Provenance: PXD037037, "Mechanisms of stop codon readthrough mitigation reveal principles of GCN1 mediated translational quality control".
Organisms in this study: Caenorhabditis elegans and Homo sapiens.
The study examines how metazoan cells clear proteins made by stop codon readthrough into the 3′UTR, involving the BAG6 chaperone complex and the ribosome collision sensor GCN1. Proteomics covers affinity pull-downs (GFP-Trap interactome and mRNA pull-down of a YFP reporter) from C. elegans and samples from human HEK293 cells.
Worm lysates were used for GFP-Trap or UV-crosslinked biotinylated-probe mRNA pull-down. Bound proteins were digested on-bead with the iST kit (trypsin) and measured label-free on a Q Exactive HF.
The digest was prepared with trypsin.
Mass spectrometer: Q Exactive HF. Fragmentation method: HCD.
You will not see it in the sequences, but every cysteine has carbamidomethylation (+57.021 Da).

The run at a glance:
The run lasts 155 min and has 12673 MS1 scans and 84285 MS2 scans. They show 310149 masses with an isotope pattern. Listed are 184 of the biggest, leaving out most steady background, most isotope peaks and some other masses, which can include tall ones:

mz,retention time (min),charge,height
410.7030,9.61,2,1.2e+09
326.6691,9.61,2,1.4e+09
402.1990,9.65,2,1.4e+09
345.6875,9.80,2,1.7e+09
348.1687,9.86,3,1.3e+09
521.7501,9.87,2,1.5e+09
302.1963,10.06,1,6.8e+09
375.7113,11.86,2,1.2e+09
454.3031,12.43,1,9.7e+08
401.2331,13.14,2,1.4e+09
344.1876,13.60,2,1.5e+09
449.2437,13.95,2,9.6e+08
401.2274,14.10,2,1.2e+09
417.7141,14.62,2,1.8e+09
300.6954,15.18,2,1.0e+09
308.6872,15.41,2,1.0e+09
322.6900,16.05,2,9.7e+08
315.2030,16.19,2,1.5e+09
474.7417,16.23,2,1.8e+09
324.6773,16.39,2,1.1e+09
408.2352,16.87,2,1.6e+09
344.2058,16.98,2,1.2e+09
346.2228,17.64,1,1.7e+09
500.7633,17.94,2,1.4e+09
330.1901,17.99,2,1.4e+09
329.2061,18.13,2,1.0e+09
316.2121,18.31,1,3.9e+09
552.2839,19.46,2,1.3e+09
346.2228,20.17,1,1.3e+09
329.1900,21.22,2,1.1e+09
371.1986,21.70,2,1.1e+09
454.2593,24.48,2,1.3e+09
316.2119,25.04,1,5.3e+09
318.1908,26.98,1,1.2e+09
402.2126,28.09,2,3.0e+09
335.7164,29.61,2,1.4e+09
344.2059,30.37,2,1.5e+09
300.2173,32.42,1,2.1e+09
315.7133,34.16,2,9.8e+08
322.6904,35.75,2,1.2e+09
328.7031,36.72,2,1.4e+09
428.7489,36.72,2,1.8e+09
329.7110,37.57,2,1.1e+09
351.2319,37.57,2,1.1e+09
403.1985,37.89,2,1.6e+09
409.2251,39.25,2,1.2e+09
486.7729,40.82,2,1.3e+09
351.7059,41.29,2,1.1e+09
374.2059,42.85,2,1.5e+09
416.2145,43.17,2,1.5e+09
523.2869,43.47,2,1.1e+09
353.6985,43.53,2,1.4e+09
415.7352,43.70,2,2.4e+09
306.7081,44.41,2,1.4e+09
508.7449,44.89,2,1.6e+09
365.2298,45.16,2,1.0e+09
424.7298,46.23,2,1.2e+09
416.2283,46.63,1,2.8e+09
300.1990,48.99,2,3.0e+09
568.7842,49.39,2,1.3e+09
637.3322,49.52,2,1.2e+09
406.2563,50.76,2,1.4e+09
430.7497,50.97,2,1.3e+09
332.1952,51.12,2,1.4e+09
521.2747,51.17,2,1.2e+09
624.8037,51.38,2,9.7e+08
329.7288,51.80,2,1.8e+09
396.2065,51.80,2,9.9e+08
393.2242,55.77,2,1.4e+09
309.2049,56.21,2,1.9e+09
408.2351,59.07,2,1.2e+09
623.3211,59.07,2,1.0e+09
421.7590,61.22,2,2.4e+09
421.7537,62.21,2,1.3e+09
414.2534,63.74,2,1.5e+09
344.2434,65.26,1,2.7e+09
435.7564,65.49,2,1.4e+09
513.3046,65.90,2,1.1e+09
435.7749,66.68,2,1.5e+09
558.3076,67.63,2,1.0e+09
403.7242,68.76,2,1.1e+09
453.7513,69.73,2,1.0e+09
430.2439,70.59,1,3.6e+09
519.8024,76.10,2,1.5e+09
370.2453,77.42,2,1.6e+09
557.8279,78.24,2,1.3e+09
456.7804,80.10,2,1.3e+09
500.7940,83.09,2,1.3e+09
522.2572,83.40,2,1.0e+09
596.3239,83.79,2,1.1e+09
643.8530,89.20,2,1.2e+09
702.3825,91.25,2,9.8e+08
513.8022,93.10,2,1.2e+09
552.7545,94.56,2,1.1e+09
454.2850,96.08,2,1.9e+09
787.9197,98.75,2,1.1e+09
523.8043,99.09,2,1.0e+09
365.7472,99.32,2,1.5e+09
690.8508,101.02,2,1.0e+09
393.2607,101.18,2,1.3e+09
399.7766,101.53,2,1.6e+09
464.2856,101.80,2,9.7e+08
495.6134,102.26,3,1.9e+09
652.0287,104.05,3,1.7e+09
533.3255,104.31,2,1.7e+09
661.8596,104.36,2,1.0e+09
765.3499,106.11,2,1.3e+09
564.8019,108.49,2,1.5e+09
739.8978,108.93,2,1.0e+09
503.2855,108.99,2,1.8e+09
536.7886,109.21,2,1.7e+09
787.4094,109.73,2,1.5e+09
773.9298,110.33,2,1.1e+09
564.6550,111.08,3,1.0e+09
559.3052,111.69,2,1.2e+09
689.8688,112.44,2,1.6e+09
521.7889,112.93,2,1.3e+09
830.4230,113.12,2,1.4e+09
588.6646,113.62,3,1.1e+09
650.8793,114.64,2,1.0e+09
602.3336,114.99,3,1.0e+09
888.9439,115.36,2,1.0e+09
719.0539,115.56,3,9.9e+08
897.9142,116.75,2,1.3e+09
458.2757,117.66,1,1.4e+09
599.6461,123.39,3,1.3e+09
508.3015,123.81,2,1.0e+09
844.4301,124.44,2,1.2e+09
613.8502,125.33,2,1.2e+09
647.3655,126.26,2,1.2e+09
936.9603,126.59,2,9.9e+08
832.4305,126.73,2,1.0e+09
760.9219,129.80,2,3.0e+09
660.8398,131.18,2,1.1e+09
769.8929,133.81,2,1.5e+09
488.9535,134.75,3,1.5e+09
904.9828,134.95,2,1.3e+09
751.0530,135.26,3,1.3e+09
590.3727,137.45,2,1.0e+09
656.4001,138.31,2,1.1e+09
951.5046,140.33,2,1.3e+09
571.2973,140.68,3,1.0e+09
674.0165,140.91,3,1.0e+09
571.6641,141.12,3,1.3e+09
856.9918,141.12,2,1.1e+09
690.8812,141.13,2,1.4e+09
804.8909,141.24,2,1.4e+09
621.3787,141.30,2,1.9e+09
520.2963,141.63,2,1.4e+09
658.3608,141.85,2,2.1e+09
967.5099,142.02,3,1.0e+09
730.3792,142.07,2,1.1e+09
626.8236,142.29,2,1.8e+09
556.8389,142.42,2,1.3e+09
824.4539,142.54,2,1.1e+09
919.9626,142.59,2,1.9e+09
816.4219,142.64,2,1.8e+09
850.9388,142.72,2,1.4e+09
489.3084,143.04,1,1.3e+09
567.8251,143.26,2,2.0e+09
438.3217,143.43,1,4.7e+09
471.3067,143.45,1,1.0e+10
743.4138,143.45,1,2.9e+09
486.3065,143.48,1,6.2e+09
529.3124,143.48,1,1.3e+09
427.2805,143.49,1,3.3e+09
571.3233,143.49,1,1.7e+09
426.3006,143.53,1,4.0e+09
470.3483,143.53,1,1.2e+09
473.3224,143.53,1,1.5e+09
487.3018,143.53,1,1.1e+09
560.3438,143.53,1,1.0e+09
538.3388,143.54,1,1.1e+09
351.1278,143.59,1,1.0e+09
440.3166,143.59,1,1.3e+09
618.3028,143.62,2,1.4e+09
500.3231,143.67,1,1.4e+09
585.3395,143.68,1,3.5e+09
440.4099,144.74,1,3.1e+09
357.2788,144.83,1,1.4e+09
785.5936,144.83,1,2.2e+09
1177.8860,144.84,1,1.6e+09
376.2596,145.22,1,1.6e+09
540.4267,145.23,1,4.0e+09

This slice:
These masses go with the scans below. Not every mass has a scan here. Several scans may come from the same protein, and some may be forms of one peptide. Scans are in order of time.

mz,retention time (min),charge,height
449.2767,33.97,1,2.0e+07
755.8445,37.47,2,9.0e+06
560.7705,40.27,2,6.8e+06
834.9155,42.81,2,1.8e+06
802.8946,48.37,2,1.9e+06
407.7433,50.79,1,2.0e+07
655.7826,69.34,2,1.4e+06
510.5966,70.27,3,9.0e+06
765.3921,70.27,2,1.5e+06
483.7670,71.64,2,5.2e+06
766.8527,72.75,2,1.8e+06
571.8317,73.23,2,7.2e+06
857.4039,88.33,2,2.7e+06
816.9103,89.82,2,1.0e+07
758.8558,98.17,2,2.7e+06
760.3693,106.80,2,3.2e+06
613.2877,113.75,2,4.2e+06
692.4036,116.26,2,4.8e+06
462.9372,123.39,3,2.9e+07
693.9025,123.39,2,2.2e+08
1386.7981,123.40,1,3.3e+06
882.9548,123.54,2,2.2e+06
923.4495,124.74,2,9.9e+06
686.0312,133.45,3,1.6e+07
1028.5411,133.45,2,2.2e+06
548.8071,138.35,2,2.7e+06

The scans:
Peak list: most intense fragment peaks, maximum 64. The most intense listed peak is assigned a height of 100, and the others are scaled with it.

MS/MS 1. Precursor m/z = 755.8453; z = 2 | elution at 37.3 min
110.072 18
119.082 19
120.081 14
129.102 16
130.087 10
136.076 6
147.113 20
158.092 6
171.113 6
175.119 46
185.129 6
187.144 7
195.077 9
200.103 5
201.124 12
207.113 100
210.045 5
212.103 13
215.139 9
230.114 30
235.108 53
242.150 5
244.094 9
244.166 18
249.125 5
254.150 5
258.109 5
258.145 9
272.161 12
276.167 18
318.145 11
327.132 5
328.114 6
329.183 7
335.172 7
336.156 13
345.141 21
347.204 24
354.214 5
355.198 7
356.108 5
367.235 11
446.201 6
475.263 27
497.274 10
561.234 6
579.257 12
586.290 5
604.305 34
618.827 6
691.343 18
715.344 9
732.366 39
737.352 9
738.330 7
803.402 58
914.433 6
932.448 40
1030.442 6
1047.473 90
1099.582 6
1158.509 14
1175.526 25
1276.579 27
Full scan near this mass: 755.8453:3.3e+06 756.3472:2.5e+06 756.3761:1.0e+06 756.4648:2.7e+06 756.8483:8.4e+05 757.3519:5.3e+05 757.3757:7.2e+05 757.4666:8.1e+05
Sequence: SFTQDEAQEQATR (prob. 99%)
Fragment annotation:
- a2, 207.11
- y9, 1047.47
- y7, 803.40
- b2, 235.11
- y1, 175.12
- y8, 932.45
- y6, 732.37
- y5, 604.31
- internal-TQ, 230.11
- y11, 1276.58
- y4, 475.26
- y10, 1175.53
- y3, 347.20
- internal-TQD, 345.14
- y2, 276.17
- y10-NH3, 1158.51
- imm F, 120.08
- internal-TQ-H2O, 212.10
- b3, 336.16
- b3-H2O, 318.15
- y6-NH3, 715.34
- internal-QD, 244.09
- y8-H2O, 914.43
- b4-H2O, 446.20
- y9-NH3, 1030.44
- y1-NH3, 158.09
- b5-H2O, 561.23
- internal-TQD-H2O, 327.13
- internal-QE, 258.11
- y5-H2O, 586.29
- internal-FT, 249.13
- internal-AQ, 200.10

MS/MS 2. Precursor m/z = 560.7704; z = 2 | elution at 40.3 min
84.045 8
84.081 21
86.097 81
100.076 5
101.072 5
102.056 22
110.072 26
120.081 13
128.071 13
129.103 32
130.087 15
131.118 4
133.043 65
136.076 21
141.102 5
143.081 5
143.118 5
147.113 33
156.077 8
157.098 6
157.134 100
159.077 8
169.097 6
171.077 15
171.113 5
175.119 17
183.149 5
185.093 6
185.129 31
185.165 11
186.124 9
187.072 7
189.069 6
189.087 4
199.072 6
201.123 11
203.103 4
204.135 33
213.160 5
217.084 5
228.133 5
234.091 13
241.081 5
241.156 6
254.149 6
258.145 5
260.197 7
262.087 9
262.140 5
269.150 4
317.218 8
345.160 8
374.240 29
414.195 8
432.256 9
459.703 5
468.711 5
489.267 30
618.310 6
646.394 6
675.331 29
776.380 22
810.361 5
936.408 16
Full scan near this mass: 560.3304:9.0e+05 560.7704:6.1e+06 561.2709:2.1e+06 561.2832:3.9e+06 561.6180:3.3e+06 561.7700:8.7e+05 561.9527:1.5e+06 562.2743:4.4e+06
Sequence: ALCTGEN[Deamidated]GIGK (prob. 99%)
Fragment annotation:
- a2, 157.13
- imm L/I, 86.10
- imm C(cam), 133.04
- y1, 147.11
- y2, 204.14
- y1-H2O, 129.10
- b2, 185.13
- y5, 489.27
- y7, 675.33
- y4, 374.24
- y8, 776.38
- imm E, 102.06
- imm K-NH3, 84.08
- y9, 936.41
- y1-NH3, 130.09
- internal-CT-CO, 234.09
- y2-H2O, 186.12
- internal-CT, 262.09
- b3, 345.16
- imm E-H2O, 84.05
- y3, 317.22
- internal-TG, 159.08
- internal-GE, 187.07
- y6, 618.31
- internal-GI, 171.11
- internal-GIG, 228.13
- y9(2+), 468.71
- y9-H2O(2+), 459.70
- internal-GI-CO, 143.12

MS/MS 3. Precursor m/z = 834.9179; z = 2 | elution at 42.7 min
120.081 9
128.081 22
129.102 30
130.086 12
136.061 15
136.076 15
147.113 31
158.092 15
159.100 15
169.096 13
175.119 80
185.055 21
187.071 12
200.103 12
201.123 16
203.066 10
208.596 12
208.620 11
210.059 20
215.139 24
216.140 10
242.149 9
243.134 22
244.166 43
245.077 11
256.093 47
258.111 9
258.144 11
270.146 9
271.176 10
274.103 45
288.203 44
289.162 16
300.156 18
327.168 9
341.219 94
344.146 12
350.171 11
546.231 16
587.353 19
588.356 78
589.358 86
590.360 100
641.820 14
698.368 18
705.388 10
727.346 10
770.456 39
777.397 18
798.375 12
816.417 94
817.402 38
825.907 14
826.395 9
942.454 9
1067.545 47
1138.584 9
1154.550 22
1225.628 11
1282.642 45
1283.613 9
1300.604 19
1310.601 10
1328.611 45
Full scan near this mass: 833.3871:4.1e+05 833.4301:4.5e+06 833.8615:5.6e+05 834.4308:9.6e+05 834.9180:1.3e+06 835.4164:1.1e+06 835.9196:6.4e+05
Sequence: DSALGSAPSRPDSSPPK (prob. 99%)
Fragment annotation:
- y3, 341.22
- y10, 1067.55
- b3-H2O, 256.09
- b3, 274.10
- b14, 1328.61
- y13, 1282.64
- y2, 244.17
- y1, 147.11
- y1-H2O, 129.10
- b12, 1154.55
- b2-H2O, 185.06
- y14(2+), 698.37
- y16(2+), 777.40
- y13(2+), 641.82
- p-H2O(2+), 825.91
- y1-NH3, 130.09
- internal-LGS, 258.14
- y12, 1225.63
- b14-H2O, 1310.60
- b2, 203.07
- b10, 942.45
- p-NH3(2+), 826.40
- y11, 1138.58
- internal-ALG, 242.15

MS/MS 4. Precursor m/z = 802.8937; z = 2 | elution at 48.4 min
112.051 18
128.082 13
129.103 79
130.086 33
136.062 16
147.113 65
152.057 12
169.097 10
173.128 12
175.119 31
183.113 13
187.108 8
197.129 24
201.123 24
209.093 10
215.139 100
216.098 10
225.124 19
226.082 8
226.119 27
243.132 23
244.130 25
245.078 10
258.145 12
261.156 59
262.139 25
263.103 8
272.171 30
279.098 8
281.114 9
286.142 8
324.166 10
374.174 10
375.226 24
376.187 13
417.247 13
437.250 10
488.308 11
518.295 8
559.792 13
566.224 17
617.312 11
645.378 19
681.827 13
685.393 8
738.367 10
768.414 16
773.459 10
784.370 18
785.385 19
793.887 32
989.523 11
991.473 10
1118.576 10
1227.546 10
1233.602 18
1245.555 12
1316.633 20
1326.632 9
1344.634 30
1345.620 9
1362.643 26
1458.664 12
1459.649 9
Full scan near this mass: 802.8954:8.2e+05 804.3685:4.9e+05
Sequence: EIEDETDRVTGVNK (prob. 99%)
Fragment annotation:
- a2, 215.14
- y1-H2O, 129.10
- y1, 147.11
- y2, 261.16
- y1-NH3, 130.09
- p-H2O(2+), 793.89
- b12, 1344.63
- y12, 1362.64
- y2-NH3, 244.13
- internal-VT, 201.12
- b2, 243.13
- a12, 1316.63
- b2-H2O, 225.12
- y11, 1233.60
- y10(2+), 559.79
- y12(2+), 681.83
- internal-VT-H2O, 183.11
- y4, 417.25
- internal-VTG, 258.15
- b11, 1245.56
- internal-VT-CO, 173.13
- b13, 1458.66
- y9, 989.52
- y11(2+), 617.31
- b11-H2O, 1227.55
- internal-ED, 245.08
- y7, 773.46
- y13(2+), 738.37
- y10, 1118.58
- y12-NH3, 1345.62
- y5, 518.30

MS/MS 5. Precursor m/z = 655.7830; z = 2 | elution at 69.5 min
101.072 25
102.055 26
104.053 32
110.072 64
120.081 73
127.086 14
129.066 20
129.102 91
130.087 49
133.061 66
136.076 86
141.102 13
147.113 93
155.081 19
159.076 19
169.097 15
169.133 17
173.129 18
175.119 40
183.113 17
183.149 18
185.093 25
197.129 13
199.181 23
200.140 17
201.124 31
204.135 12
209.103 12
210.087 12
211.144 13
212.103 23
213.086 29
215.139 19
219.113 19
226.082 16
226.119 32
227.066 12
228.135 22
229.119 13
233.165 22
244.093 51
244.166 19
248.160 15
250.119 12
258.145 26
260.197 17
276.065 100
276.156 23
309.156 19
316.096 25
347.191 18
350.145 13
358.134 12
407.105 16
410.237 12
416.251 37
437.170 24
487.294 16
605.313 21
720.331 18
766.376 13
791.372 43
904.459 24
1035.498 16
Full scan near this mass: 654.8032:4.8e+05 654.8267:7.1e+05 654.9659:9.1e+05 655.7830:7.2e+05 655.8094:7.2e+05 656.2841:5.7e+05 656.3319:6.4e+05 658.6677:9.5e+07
Sequence: DCMIADCGQLK (prob. 99%)
Fragment annotation:
- b2, 276.07
- y1, 147.11
- y1-H2O, 129.10
- y1-NH3, 130.09
- y7, 791.37
- imm M, 104.05
- imm Q, 101.07
- y8, 904.46
- y5, 605.31
- y6, 720.33
- y2, 260.20
- y9, 1035.50
- b3, 407.11

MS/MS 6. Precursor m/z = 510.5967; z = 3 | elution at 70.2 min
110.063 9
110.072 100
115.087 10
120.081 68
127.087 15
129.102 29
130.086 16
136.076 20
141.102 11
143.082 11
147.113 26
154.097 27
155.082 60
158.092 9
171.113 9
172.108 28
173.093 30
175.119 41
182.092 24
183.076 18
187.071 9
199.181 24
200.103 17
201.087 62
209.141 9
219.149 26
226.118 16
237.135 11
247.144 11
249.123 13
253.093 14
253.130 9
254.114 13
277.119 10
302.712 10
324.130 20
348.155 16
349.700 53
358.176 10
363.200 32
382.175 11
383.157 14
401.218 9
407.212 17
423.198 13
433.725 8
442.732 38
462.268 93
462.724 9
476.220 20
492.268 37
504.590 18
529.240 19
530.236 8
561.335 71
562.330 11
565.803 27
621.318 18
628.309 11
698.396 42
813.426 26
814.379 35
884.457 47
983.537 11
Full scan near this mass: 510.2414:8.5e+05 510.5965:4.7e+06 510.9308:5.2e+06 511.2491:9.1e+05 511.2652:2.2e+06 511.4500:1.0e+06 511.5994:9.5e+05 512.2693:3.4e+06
Sequence: QAAEFVADHVVTSR (prob. 99%)
Fragment annotation:
- imm H, 110.07
- y4, 462.27
- y5, 561.34
- imm F, 120.08
- internal-AE, 201.09
- y6(2+), 349.70
- y8, 884.46
- y6, 698.40
- y1, 175.12
- y8(2+), 442.73
- y9(2+), 492.27
- b8-H2O, 814.38
- y3, 363.20
- internal-AE-CO, 173.09
- a2, 172.11
- y10(2+), 565.80
- internal-FV-CO, 219.15
- y7, 813.43
- b2-H2O, 182.09
- internal-ADH, 324.13
- b9-H2O(2+), 476.22
- b5-H2O, 529.24
- p-H2O(3+), 504.59
- b2-NH3, 183.08
- y11-H2O(2+), 621.32
- b2, 200.10
- y7(2+), 407.21
- internal-AEF, 348.16
- internal-DH, 253.09
- b4-NH3, 383.16
- internal-EF-CO, 249.12
- internal-VADH, 423.20
- b3-NH3, 254.11
- y9, 983.54
- internal-FV, 247.14
- internal-HV, 237.14
- internal-AA, 143.08
- b6-H2O, 628.31
- b4-H2O, 382.18
- internal-AA-CO, 115.09
- internal-EF, 277.12
- internal-VA, 171.11
- internal-HV-CO, 209.14
- b3-H2O, 253.13
- internal-AD, 187.07
- y1-NH3, 158.09
- y8-H2O(2+), 433.73

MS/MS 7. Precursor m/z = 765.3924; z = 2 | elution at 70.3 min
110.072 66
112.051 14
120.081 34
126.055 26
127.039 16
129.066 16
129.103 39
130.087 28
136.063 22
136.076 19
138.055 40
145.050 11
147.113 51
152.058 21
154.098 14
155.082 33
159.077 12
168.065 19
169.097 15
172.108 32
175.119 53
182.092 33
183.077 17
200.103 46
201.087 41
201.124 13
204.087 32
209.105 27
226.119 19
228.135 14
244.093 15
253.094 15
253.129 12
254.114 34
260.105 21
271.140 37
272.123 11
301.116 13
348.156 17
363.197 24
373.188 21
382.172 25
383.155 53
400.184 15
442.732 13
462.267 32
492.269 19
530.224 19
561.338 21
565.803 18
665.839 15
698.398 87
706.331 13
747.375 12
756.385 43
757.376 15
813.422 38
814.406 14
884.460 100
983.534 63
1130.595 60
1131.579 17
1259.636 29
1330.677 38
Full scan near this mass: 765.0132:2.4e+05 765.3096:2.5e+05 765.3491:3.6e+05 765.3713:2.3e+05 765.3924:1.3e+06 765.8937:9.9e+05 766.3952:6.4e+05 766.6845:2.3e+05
The same neutral mass as scan 6, at another charge and at about the same time. Shared peaks include that scan's y5, y6, y7, y8, y8(2+), y9, y9(2+) and y10(2+).
Sequence: QAAEFVADHVVTSR (prob. 99%)
Fragment annotation:
- y8, 884.46
- y6, 698.40
- imm H, 110.07
- y9, 983.53
- y10, 1130.60
- y1, 175.12
- b4-NH3, 383.16
- b2, 200.10
- p-H2O(2+), 756.39
- internal-AE, 201.09
- y12, 1330.68
- y7, 813.42
- b3, 271.14
- imm F, 120.08
- b3-NH3, 254.11
- b2-H2O, 182.09
- a2, 172.11
- y4, 462.27
- y11, 1259.64
- b4-H2O, 382.17
- y3, 363.20
- y5, 561.34
- y9(2+), 492.27
- b5-NH3, 530.22
- y10(2+), 565.80
- internal-AEF, 348.16
- b2-NH3, 183.08
- b4, 400.18
- internal-DH, 253.09
- y12(2+), 665.84
- y8(2+), 442.73
- internal-VT, 201.12
- b3-H2O, 253.13
- internal-AAE, 272.12

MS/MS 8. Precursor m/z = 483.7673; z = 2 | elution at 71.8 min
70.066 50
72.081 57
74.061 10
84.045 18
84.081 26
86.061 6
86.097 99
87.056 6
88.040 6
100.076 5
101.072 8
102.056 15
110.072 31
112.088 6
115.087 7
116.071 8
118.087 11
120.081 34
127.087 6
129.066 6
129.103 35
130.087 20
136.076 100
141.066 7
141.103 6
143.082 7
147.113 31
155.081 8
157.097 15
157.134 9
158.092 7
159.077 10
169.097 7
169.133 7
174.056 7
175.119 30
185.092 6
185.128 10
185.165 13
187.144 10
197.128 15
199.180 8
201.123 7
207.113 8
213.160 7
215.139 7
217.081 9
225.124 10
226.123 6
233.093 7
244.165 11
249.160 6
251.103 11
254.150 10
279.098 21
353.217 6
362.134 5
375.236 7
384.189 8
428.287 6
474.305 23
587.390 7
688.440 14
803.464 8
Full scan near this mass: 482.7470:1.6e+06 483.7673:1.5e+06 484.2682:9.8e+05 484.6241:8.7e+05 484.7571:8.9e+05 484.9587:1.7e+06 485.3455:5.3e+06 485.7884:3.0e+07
Sequence: YDTIVLSR (prob. 99%)
Fragment annotation:
- imm Y, 136.08
- imm L/I, 86.10
- imm V, 72.08
- y1, 175.12
- y4, 474.31
- b2, 279.10
- y6, 688.44
- a2, 251.10
- imm T, 74.06
- y7, 803.46
- y5, 587.39
- y3, 375.24
- y1-NH3, 158.09
- imm D, 88.04
- imm R-NH3, 112.09
- b3-H2O, 362.13

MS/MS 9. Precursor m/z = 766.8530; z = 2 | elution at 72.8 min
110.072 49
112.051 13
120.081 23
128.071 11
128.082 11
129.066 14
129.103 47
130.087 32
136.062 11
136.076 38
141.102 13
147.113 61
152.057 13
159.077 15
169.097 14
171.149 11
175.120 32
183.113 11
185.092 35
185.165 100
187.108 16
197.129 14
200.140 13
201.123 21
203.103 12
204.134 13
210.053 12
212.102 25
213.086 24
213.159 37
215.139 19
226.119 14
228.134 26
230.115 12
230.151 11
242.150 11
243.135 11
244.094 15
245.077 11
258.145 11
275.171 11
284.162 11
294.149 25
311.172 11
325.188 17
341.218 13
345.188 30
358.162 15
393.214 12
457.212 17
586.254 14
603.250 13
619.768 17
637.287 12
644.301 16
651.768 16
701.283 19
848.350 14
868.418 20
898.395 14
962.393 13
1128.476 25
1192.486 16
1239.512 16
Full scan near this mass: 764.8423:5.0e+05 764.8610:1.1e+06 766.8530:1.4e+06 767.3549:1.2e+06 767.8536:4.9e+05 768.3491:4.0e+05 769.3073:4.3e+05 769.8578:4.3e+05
Sequence: LVQTENFDEYM[Oxidation]K (prob. 99%)
Fragment annotation:
- a2, 185.17
- y1, 147.11
- y1-H2O, 129.10
- imm Y, 136.08
- b2, 213.16
- y1-NH3, 130.09
- y2, 294.15
- imm F, 120.08
- y5, 701.28
- y3, 457.21
- y10-H2O(2+), 651.77
- y9, 1192.49
- y4, 586.25
- y7-CH4SO, 898.40
- y6, 848.35
- b3, 341.22
- y7, 962.39
- y3-CH4SO, 393.21
- y5-CH4SO, 637.29
- y2-CH4SO, 230.15

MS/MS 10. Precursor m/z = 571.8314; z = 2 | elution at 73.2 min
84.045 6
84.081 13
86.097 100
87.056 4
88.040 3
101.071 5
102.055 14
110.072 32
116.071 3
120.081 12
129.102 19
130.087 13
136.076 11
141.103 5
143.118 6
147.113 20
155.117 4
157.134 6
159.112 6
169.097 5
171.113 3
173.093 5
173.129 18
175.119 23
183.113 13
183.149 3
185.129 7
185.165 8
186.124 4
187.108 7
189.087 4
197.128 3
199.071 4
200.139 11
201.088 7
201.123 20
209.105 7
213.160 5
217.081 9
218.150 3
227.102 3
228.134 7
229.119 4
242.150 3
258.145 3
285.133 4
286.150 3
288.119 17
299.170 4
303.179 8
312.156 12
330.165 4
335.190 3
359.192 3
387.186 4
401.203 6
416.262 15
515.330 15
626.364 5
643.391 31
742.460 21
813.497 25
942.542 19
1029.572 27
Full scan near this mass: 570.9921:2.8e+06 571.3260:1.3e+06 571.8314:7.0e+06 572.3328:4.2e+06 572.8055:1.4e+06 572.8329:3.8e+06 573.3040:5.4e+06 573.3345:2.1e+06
Sequence: ISEAVQVLQR (prob. 99%)
Fragment annotation:
- imm L/I, 86.10
- y5, 643.39
- y9, 1029.57
- y7, 813.50
- y1, 175.12
- y6, 742.46
- b2, 201.12
- y8, 942.54
- a2, 173.13
- internal-SEA, 288.12
- y3, 416.26
- y4, 515.33
- imm E, 102.06
- b2-H2O, 183.11
- b3-H2O, 312.16
- internal-VQ-CO, 200.14
- internal-SE, 217.08
- y2, 303.18
- internal-VL-CO, 185.17
- internal-VQ, 228.13
- internal-EA, 201.09
- imm E-H2O, 84.05
- b4, 401.20
- internal-AV-CO, 143.12
- imm Q, 101.07
- internal-VL, 213.16
- internal-EA-CO, 173.09
- y5-NH3, 626.36
- internal-SE-H2O, 199.07
- internal-SE-CO, 189.09
- internal-SEAV, 387.19
- b3, 330.17
- internal-AVQ, 299.17
- internal-AV, 171.11
- y2-NH3, 286.15
- internal-LQ, 242.15

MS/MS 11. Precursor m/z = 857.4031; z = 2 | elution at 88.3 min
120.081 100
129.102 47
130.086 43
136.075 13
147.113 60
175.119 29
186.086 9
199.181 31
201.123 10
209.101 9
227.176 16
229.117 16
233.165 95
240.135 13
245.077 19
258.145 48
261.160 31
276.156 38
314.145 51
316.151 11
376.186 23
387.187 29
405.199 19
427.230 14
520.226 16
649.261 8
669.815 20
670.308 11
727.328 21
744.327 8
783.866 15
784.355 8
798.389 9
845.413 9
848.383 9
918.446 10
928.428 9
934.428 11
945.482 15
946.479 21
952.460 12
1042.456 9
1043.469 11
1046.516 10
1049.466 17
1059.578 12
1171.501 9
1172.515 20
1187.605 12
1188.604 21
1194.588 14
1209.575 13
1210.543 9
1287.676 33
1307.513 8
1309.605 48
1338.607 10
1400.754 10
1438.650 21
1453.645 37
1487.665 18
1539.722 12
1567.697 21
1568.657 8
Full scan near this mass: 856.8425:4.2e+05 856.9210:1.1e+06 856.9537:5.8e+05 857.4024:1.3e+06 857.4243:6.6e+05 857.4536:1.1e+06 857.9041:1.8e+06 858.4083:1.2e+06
Sequence: FLDEYQRLEDEEK (prob. 99%)
Fragment annotation:
- imm F, 120.08
- a2, 233.17
- y1, 147.11
- b10, 1309.61
- y2-H2O, 258.15
- y1-H2O, 129.10
- y1-NH3, 130.09
- y2, 276.16
- y11, 1453.65
- b2, 261.16
- y3-H2O, 387.19
- b3, 376.19
- b12, 1567.70
- b11, 1438.65
- y11(2+), 727.33
- y10(2+), 669.82
- internal-DE, 245.08
- y3, 405.20
- y4, 520.23
- internal-LD, 229.12
- y12(2+), 783.87
- b9, 1194.59
- y9, 1209.58
- imm Y, 136.08
- b7, 952.46
- y7, 918.45
- internal-LD-CO, 201.12
- y10, 1338.61
- y8, 1046.52
- b12(2+), 784.36
- y5, 649.26

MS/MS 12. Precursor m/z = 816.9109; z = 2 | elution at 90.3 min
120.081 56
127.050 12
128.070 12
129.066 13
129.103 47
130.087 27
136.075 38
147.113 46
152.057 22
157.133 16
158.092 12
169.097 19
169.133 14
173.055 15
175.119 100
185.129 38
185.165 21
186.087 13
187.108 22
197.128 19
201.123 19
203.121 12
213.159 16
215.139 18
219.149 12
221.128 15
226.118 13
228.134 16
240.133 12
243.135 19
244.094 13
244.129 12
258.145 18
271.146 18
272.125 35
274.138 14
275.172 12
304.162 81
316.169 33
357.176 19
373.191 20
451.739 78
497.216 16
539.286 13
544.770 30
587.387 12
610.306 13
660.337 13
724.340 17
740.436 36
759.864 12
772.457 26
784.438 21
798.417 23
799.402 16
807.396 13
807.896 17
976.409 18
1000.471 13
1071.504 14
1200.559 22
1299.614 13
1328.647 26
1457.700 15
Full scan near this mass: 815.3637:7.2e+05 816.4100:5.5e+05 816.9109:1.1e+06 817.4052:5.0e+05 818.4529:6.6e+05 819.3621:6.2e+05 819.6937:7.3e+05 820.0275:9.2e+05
Sequence: unknown

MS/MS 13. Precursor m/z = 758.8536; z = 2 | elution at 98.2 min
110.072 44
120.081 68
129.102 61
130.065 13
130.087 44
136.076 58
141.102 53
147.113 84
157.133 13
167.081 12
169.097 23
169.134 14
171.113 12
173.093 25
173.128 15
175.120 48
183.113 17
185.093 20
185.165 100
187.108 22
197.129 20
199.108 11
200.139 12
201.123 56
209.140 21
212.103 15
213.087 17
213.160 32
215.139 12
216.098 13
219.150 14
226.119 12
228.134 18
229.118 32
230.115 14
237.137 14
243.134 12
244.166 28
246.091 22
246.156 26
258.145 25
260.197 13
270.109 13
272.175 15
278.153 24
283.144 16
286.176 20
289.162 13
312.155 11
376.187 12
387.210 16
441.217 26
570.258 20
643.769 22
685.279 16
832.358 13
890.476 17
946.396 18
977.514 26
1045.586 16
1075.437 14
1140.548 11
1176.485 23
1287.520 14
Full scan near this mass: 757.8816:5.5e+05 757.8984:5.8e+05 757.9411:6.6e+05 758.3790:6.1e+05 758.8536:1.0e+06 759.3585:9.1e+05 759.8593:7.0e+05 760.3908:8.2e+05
Relative to scan 9, the neutral mass is about 16.00 Da lighter. Recurring here: scan 9's b2 and y1. Moved by the same mass: scan 9's y2 to 278.15, y3 to 441.22, y4 to 570.26, y5 to 685.28, y6 to 832.36.
Sequence: LVQTENFDEYMK (prob. 99%)
Fragment annotation:
- a2, 185.17
- y1, 147.11
- imm F, 120.08
- y1-H2O, 129.10
- imm Y, 136.08
- y1-NH3, 130.09
- b2, 213.16
- y3, 441.22
- y2, 278.15
- y9, 1176.49
- y10-H2O(2+), 643.77
- y4, 570.26
- y7, 946.40
- y5, 685.28
- y8, 1075.44
- y10-NH3, 1287.52
- y6, 832.36

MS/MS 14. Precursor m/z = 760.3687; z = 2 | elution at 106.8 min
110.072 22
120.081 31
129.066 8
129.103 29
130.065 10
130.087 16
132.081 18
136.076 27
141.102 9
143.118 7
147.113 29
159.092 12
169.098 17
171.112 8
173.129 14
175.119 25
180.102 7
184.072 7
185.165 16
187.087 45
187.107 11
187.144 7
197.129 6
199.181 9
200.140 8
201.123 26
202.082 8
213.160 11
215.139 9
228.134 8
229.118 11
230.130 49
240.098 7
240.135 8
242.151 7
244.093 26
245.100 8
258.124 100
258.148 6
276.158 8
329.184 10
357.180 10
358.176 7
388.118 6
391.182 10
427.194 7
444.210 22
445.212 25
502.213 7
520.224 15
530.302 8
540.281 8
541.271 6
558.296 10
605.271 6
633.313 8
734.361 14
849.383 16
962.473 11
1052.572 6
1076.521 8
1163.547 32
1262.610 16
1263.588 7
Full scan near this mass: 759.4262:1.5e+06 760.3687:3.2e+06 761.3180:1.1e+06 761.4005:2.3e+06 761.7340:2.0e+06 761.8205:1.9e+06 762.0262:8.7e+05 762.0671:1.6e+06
Sequence: AWVSNLDTIEDEK (prob. 99%)
Fragment annotation:
- b2, 258.12
- a2, 230.13
- y10, 1163.55
- y1, 147.11
- y1-H2O, 129.10
- internal-NLDT, 444.21
- y1-NH3, 130.09
- y11, 1262.61
- y7, 849.38
- y4, 520.22
- y6, 734.36
- imm W, 159.09
- y8, 962.47
- y3, 391.18
- y5, 633.31
- y2, 276.16
- y9, 1076.52
- y4-H2O, 502.21
- y2-H2O, 258.15

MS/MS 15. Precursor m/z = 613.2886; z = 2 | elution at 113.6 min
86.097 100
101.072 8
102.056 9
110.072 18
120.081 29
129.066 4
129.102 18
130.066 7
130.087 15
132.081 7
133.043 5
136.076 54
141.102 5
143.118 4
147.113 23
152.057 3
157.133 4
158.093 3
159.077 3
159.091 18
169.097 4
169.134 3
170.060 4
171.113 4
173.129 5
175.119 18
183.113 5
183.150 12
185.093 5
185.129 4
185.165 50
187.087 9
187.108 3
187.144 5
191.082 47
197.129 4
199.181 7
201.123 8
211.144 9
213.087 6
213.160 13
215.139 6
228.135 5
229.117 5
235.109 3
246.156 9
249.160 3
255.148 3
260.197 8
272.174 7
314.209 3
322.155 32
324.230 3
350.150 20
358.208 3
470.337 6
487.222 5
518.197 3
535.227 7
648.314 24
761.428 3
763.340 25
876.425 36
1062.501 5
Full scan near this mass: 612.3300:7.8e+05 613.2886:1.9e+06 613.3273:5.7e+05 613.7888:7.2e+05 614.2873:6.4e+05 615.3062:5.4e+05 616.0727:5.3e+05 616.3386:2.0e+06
Sequence: YWIDLCEAR (prob. 99%)
Fragment annotation:
- imm L/I, 86.10
- imm Y, 136.08
- y7, 876.43
- a2, 322.16
- y6, 763.34
- y5, 648.31
- b2, 350.15
- imm W, 159.09
- y1, 175.12
- imm E, 102.06
- y2, 246.16
- internal-ID-CO, 201.12
- y4, 535.23
- y8, 1062.50
- imm C(cam), 133.04
- internal-ID, 229.12
- y1-NH3, 158.09

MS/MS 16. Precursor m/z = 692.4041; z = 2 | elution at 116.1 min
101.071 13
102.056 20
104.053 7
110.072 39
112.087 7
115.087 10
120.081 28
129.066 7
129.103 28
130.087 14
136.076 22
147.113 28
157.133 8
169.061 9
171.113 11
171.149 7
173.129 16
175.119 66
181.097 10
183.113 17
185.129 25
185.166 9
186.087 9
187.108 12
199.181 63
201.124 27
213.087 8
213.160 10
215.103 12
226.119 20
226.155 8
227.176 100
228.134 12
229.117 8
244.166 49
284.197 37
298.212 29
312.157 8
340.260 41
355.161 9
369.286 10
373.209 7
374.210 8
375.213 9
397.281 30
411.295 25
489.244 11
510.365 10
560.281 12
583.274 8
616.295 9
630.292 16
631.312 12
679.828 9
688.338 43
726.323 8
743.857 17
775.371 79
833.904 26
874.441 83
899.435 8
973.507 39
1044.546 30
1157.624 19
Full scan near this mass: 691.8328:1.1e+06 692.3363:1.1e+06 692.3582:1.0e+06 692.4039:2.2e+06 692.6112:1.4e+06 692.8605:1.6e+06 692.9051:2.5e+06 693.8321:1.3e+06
Sequence: LLLAVVSGAAAQDR (prob. 99%)
Fragment annotation:
- b2, 227.18
- y9, 874.44
- y8, 775.37
- y1, 175.12
- a2, 199.18
- y7, 688.34
- b3, 340.26
- y10, 973.51
- internal-LAV, 284.20
- y11, 1044.55
- internal-LLAV, 397.28
- internal-LLA, 298.21
- internal-LA, 185.13
- b4, 411.30
- y12, 1157.62
- imm Q, 101.07
- y5, 560.28
- y6, 631.31
- internal-VS, 187.11
- internal-AV, 171.11
- y4, 489.24
- b5, 510.37
- internal-LA-CO, 157.13
- internal-GA, 129.07
- imm R-NH3, 112.09

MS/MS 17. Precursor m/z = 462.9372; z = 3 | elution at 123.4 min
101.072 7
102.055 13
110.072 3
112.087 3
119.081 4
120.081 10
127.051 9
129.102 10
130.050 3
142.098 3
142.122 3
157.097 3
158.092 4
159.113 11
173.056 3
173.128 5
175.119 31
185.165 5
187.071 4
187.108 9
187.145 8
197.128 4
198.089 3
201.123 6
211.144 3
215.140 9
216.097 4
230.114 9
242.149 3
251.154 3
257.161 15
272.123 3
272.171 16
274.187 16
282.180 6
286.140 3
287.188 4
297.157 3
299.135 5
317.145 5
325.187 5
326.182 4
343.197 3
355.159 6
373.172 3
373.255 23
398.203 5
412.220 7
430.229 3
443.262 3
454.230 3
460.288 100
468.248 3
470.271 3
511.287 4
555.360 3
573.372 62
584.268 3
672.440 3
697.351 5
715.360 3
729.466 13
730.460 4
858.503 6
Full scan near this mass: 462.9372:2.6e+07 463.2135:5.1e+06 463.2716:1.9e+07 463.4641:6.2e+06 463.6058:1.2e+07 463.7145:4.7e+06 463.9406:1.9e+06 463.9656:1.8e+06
Sequence: ITQSVEGVLSVVR (prob. 99%)
Fragment annotation:
- y4, 460.29
- y5, 573.37
- y1, 175.12
- y3, 373.26
- y2, 274.19
- y2-NH3, 257.16
- imm E, 102.06
- y7, 729.47
- internal-SV-CO, 159.11
- internal-GV-CO, 129.10
- internal-SV, 187.11
- internal-TQ, 230.11
- b2, 215.14
- a2, 187.15
- imm Q, 101.07
- b4-H2O, 412.22
- internal-LS, 201.12
- y8, 858.50
- internal-TQS-H2O, 299.14
- b7-H2O, 697.35
- b3-H2O, 325.19
- internal-TQS, 317.15
- internal-LS-CO, 173.13
- b5-H2O, 511.29
- internal-EG, 187.07
- y5(2+), 287.19
- b2-H2O, 197.13
- y1-NH3, 158.09
- internal-QS, 216.10
- b4, 430.23
- y5-H2O, 555.36
- internal-VEG, 286.14
- b7, 715.36
- y4-NH3, 443.26
- internal-GV, 157.10
- y6, 672.44
- imm R-NH3, 112.09
- internal-SVEG, 373.17
- internal-QS-H2O, 198.09
- b3, 343.20

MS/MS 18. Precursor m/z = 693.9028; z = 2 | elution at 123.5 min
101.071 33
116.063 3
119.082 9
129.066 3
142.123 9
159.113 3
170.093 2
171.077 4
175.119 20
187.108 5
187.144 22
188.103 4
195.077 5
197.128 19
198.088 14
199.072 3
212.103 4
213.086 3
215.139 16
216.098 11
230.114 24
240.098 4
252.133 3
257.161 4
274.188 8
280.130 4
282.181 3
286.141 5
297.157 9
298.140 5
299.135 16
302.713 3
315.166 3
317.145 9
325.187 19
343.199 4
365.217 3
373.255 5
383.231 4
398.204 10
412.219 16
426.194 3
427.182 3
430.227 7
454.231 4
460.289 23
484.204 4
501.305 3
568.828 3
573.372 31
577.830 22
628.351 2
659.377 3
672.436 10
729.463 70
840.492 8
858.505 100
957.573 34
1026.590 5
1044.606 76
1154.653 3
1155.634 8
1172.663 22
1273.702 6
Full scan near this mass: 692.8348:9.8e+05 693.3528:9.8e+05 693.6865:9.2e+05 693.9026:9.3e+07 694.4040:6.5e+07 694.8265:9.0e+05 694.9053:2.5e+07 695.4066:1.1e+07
Same neutral mass as scan 17, at another charge and at about the same time. Recurring here: that scan's y1, y2, y3, y4, y5, y6, y7 and y8.
Sequence: ITQSVEGVLSVVR (prob. 99%)
Fragment annotation:
- y8, 858.51
- y10, 1044.61
- y7, 729.46
- y9, 957.57
- imm Q, 101.07
- y5, 573.37
- internal-TQ, 230.11
- y4, 460.29
- a2, 187.14
- y11-H2O(2+), 577.83
- y11, 1172.66
- y1, 175.12
- b2-H2O, 197.13
- b3-H2O, 325.19
- b4-H2O, 412.22
- b2, 215.14
- internal-TQS-H2O, 299.14
- internal-QS-H2O, 198.09
- internal-QS, 216.10
- y6, 672.44
- internal-QSV-H2O, 297.16
- internal-TQS, 317.15
- y11-NH3, 1155.63
- y2, 274.19
- y8-H2O, 840.49
- b4, 430.23
- y12, 1273.70
- y3, 373.26
- y10-H2O, 1026.59
- internal-SV, 187.11
- internal-VEG, 286.14
- internal-QS-CO, 188.10
- internal-TQ-H2O, 212.10
- y2-NH3, 257.16
- b3, 343.20
- internal-QSV, 315.17
- internal-SV-CO, 159.11
- y11-H2O, 1154.65
- y12-H2O(2+), 628.35

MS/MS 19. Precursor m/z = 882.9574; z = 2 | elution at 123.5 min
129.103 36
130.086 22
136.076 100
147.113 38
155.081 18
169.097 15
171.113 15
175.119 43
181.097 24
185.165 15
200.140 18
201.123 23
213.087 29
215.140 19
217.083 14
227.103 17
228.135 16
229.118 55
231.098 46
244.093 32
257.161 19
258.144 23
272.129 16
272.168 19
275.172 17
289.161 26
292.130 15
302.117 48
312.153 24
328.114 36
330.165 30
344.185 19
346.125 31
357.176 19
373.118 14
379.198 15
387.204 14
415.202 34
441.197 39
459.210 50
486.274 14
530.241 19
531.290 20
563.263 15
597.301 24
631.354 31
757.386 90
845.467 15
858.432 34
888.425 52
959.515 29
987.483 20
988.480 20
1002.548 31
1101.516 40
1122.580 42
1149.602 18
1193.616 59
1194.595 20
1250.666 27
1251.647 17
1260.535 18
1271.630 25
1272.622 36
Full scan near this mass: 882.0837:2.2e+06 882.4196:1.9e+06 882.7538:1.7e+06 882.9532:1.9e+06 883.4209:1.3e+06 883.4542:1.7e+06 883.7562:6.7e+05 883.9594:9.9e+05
Sequence: IDTEIAYNTINEIQK (prob. 99%)
Fragment annotation:
- imm Y, 136.08
- y10, 1193.62
- b2, 229.12
- b4, 459.21
- y9, 1122.58
- b4-H2O, 441.20
- y1, 147.11
- y1-H2O, 129.10
- internal-DTE-H2O, 328.11
- internal-DTE, 346.13
- b3, 330.17
- y8, 959.52
- b3-H2O, 312.15
- a2, 201.12
- y2-NH3, 258.14
- y1-NH3, 130.09
- y2-H2O, 257.16
- internal-INE, 357.18
- y2, 275.17
- y7, 845.47

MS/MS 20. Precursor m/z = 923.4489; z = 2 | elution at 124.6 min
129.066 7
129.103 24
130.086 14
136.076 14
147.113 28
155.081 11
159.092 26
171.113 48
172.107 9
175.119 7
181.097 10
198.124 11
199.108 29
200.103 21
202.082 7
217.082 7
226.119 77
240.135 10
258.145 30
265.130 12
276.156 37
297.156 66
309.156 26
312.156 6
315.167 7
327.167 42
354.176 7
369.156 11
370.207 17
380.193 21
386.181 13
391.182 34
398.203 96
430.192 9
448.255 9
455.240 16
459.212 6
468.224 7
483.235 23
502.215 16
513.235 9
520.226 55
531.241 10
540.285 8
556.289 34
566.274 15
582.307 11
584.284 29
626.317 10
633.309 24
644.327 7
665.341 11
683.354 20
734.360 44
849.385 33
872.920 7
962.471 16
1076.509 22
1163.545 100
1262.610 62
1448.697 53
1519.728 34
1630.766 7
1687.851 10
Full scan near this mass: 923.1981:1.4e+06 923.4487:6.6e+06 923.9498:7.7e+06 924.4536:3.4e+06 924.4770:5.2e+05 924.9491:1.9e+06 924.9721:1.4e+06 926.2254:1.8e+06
Against scan 14, this peptide measures about 326.16 Da heavier. The peaks in common include that scan's y4, y5, y6, y7, y8, y9, y10 and y11. Shifted by that mass: that scan's b2 to 584.28 (b5 here).
Sequence: TPQAWVSNLDTIEDEK (prob. 99%)
Fragment annotation:
- y10, 1163.55
- b4, 398.20
- internal-PQ, 226.12
- internal-PQA, 297.16
- y11, 1262.61
- y4, 520.23
- y12, 1448.70
- a2, 171.11
- y6, 734.36
- b3, 327.17
- y2, 276.16
- a5, 556.29
- y3, 391.18
- y13, 1519.73
- y7, 849.39
- y2-H2O, 258.15
- b2, 199.11
- b5, 584.28
- y1, 147.11
- b3-H2O, 309.16
- imm W, 159.09
- y1-H2O, 129.10
- y5, 633.31
- internal-PQAW, 483.24
- y9, 1076.51
- internal-QA, 200.10
- b4-H2O, 380.19
- b6, 683.35
- a4, 370.21
- y4-H2O, 502.22
- y8, 962.47
- b5-H2O, 566.27
- y1-NH3, 130.09
- internal-QAW, 386.18
- internal-PQ-CO, 198.12
- b6-H2O, 665.34
- internal-PQAWV, 582.31
- b2-H2O, 181.10
- internal-SNLD, 430.19
- internal-QA-CO, 172.11
- y14-NH3, 1630.77
- internal-SN, 202.08
- internal-SNL, 315.17
- internal-DT, 217.08
- y15(2+), 872.92
- internal-DTIE, 459.21

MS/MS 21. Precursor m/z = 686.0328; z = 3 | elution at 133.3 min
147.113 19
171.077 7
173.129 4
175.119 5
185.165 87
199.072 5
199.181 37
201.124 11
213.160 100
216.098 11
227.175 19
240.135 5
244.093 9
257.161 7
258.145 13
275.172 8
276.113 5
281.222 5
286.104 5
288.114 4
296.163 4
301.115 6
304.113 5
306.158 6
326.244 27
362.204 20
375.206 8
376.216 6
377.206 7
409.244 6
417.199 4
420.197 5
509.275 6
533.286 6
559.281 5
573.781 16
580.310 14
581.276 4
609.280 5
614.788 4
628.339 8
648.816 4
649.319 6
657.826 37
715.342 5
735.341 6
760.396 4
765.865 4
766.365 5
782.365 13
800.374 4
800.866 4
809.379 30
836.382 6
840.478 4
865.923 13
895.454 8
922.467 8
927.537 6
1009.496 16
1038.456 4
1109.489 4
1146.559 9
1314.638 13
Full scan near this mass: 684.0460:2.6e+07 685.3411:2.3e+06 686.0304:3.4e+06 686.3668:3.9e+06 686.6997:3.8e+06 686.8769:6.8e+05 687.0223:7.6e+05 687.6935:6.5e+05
Sequence: VLLISTDPAHNISDAFSQK (prob. 99%)
Fragment annotation:
- b2, 213.16
- a2, 185.17
- internal-LL-CO, 199.18
- y12(2+), 657.83
- y15(2+), 809.38
- b3, 326.24
- y3, 362.20
- internal-LL, 227.18
- y1, 147.11
- y10(2+), 573.78
- y9, 1009.50
- y5, 580.31
- y16(2+), 865.92
- y2-NH3, 258.15
- y7, 782.37
- y12, 1314.64
- internal-IS, 201.12
- internal-SQ, 216.10
- y10, 1146.56
- y17(2+), 922.47
- y2, 275.17
- y8, 895.45
- y2-H2O, 257.16
- y12-NH3(2+), 649.32
- y4, 509.28
- internal-PAH, 306.16
- internal-PAHNI, 533.29
- internal-STD-H2O, 286.10
- y14(2+) isotope, 766.37
- internal-PAHN, 420.20
- y13(2+), 715.34
- internal-STD, 304.11
- y14(2+), 765.87
- internal-IS-CO, 173.13
- y12-H2O(2+), 648.82
- internal-ISTD, 417.20
- y15-NH3(2+), 800.87
- y15-H2O(2+), 800.37

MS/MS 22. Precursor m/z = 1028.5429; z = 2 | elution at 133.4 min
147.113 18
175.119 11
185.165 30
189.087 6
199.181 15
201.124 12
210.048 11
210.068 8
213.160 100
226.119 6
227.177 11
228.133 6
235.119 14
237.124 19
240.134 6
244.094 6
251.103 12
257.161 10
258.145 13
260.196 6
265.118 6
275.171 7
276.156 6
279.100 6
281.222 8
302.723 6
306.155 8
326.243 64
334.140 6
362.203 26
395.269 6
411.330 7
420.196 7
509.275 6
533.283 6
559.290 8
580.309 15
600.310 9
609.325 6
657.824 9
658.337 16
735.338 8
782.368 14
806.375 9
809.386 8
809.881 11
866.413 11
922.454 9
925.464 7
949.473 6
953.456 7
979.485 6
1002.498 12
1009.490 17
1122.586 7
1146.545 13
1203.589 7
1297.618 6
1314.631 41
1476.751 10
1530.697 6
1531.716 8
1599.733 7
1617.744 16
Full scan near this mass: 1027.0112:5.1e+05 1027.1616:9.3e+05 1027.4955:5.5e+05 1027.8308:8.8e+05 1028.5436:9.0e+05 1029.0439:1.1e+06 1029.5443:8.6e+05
The same neutral mass as scan 21, in a different charge state and at about the same time. Shared peaks include that scan's y5, y7, y9, y10, y12, y12(2+), y15(2+) and y17(2+).
Sequence: VLLISTDPAHNISDAFSQK (prob. 99%)
Fragment annotation:
- b2, 213.16
- b3, 326.24
- y12, 1314.63
- a2, 185.17
- y3, 362.20
- y1, 147.11
- y9, 1009.49
- y15, 1617.74
- internal-LL-CO, 199.18
- y5, 580.31
- y7, 782.37
- y10, 1146.55
- y2-NH3, 258.15
- internal-IS, 201.12
- internal-LL, 227.18
- y15(2+) isotope, 809.88
- b14, 1476.75
- y2-H2O, 257.16
- y17(2+), 922.45
- y12(2+), 657.82
- internal-PAH, 306.16
- y15(2+), 809.39
- y15-H2O, 1599.73
- internal-PAHN, 420.20
- y2, 275.17
- y4, 509.28
- y12-NH3, 1297.62
- internal-ST, 189.09
- internal-PAHNI, 533.28
- y14, 1530.70
- internal-NI, 228.13
- internal-DAF, 334.14

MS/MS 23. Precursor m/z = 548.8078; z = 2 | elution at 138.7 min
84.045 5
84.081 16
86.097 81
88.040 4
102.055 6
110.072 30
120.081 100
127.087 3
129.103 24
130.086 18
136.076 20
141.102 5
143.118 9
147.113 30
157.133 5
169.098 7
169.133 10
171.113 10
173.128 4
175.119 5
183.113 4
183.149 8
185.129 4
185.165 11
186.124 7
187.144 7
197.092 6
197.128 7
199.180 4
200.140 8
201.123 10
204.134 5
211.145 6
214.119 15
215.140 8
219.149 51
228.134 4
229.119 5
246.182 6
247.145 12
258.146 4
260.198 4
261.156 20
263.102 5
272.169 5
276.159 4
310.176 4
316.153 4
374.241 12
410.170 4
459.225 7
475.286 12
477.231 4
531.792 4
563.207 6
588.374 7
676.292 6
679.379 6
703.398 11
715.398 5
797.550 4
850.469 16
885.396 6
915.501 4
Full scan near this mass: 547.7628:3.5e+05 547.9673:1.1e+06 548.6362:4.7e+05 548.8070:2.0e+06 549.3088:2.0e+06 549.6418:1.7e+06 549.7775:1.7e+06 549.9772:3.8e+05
Sequence: VFFDITIGGK (prob. 99%)
Fragment annotation:
- imm F, 120.08
- imm L/I, 86.10
- a2, 219.15
- y1, 147.11
- y1-H2O, 129.10
- y3, 261.16
- y1-NH3, 130.09
- y8, 850.47
- imm K-NH3, 84.08
- y4, 374.24
- b2, 247.15
- y5, 475.29
- y7, 703.40
- internal-DI-CO, 201.12
- internal-IG, 171.11
- internal-IG-CO, 143.12
- internal-IT, 215.14
- y2-H2O, 186.12
- internal-IT-CO, 187.14
- internal-IT-H2O, 197.13
- y6, 588.37
- internal-DI, 229.12
- internal-FD, 263.10
- y2, 204.13
- internal-IGG, 228.13
- internal-FFD, 410.17
- imm D, 88.04

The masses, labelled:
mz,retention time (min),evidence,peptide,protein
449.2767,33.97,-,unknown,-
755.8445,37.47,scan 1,SFTQDEAQEQATR,egl-45
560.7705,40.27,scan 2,ALCTGEN[Deamidated]GIGK,cyn-3
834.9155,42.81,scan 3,DSALGSAPSRPDSSPPK,Protein-tyrosine-phosphatase (Q9XWA6)
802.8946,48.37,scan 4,EIEDETDRVTGVNK,drp-1
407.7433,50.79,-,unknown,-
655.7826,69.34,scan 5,DCMIADCGQLK,cyn-3
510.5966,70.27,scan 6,QAAEFVADHVVTSR,B0035.15
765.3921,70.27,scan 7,QAAEFVADHVVTSR,B0035.15
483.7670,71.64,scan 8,YDTIVLSR,mrpl-4
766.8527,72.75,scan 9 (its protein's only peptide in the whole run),LVQTENFDEYM[Oxidation]K,lbp-7 (rests on one peptide)
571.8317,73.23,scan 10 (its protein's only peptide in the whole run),ISEAVQVLQR,Major facilitator superfamily (MFS) profile domain-containing protein (Q9XXQ4) (rests on one peptide)
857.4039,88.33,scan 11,FLDEYQRLEDEEK,B0035.15
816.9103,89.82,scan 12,unknown,-
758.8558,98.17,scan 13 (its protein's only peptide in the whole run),LVQTENFDEYMK,lbp-7 (rests on one peptide)
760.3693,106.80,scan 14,AWVSNLDTIEDEK,mrpl-4
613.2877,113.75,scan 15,YWIDLCEAR,mrpl-4
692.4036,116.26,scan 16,LLLAVVSGAAAQDR,egl-45
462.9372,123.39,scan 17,ITQSVEGVLSVVR,C15H9.9
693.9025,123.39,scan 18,ITQSVEGVLSVVR,C15H9.9
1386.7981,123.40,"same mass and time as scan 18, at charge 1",ITQSVEGVLSVVR,C15H9.9
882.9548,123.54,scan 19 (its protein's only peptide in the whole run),IDTEIAYNTINEIQK,Conserved plasma membrane protein (Q20793) (rests on one peptide)
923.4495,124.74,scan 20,TPQAWVSNLDTIEDEK,mrpl-4
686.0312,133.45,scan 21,VLLISTDPAHNISDAFSQK,asna-1
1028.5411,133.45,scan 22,VLLISTDPAHNISDAFSQK,asna-1
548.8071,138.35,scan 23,VFFDITIGGK,cyn-3 (or a close relative)

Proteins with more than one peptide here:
- Scans 1 and 16: 2 peptides of Eukaryotic translation initiation factor 3 subunit A (egl-45, P34339). These scans cover residues 128-141 and 318-330 of its 1076 residues.
- Scans 2, 5 and 23: 3 peptides of Peptidyl-prolyl cis-trans isomerase 3 (cyn-3, P52011). These scans cover residues 6-15, 38-48 and 162-172 of its 173 residues. 1 of the peptides could also come from a close relative.
- Scans 6, 7 and 11: 2 peptides of Uncharacterized protein B0035.15 (B0035.15, Q17439). These scans cover residues 146-159 and 225-237 of its 283 residues.
- Scans 8, 14, 15 and 20: 4 peptides of Large ribosomal subunit protein uL4m (mrpl-4, O17005). These scans cover residues 48-63, 190-198 and 243-250 of its 299 residues.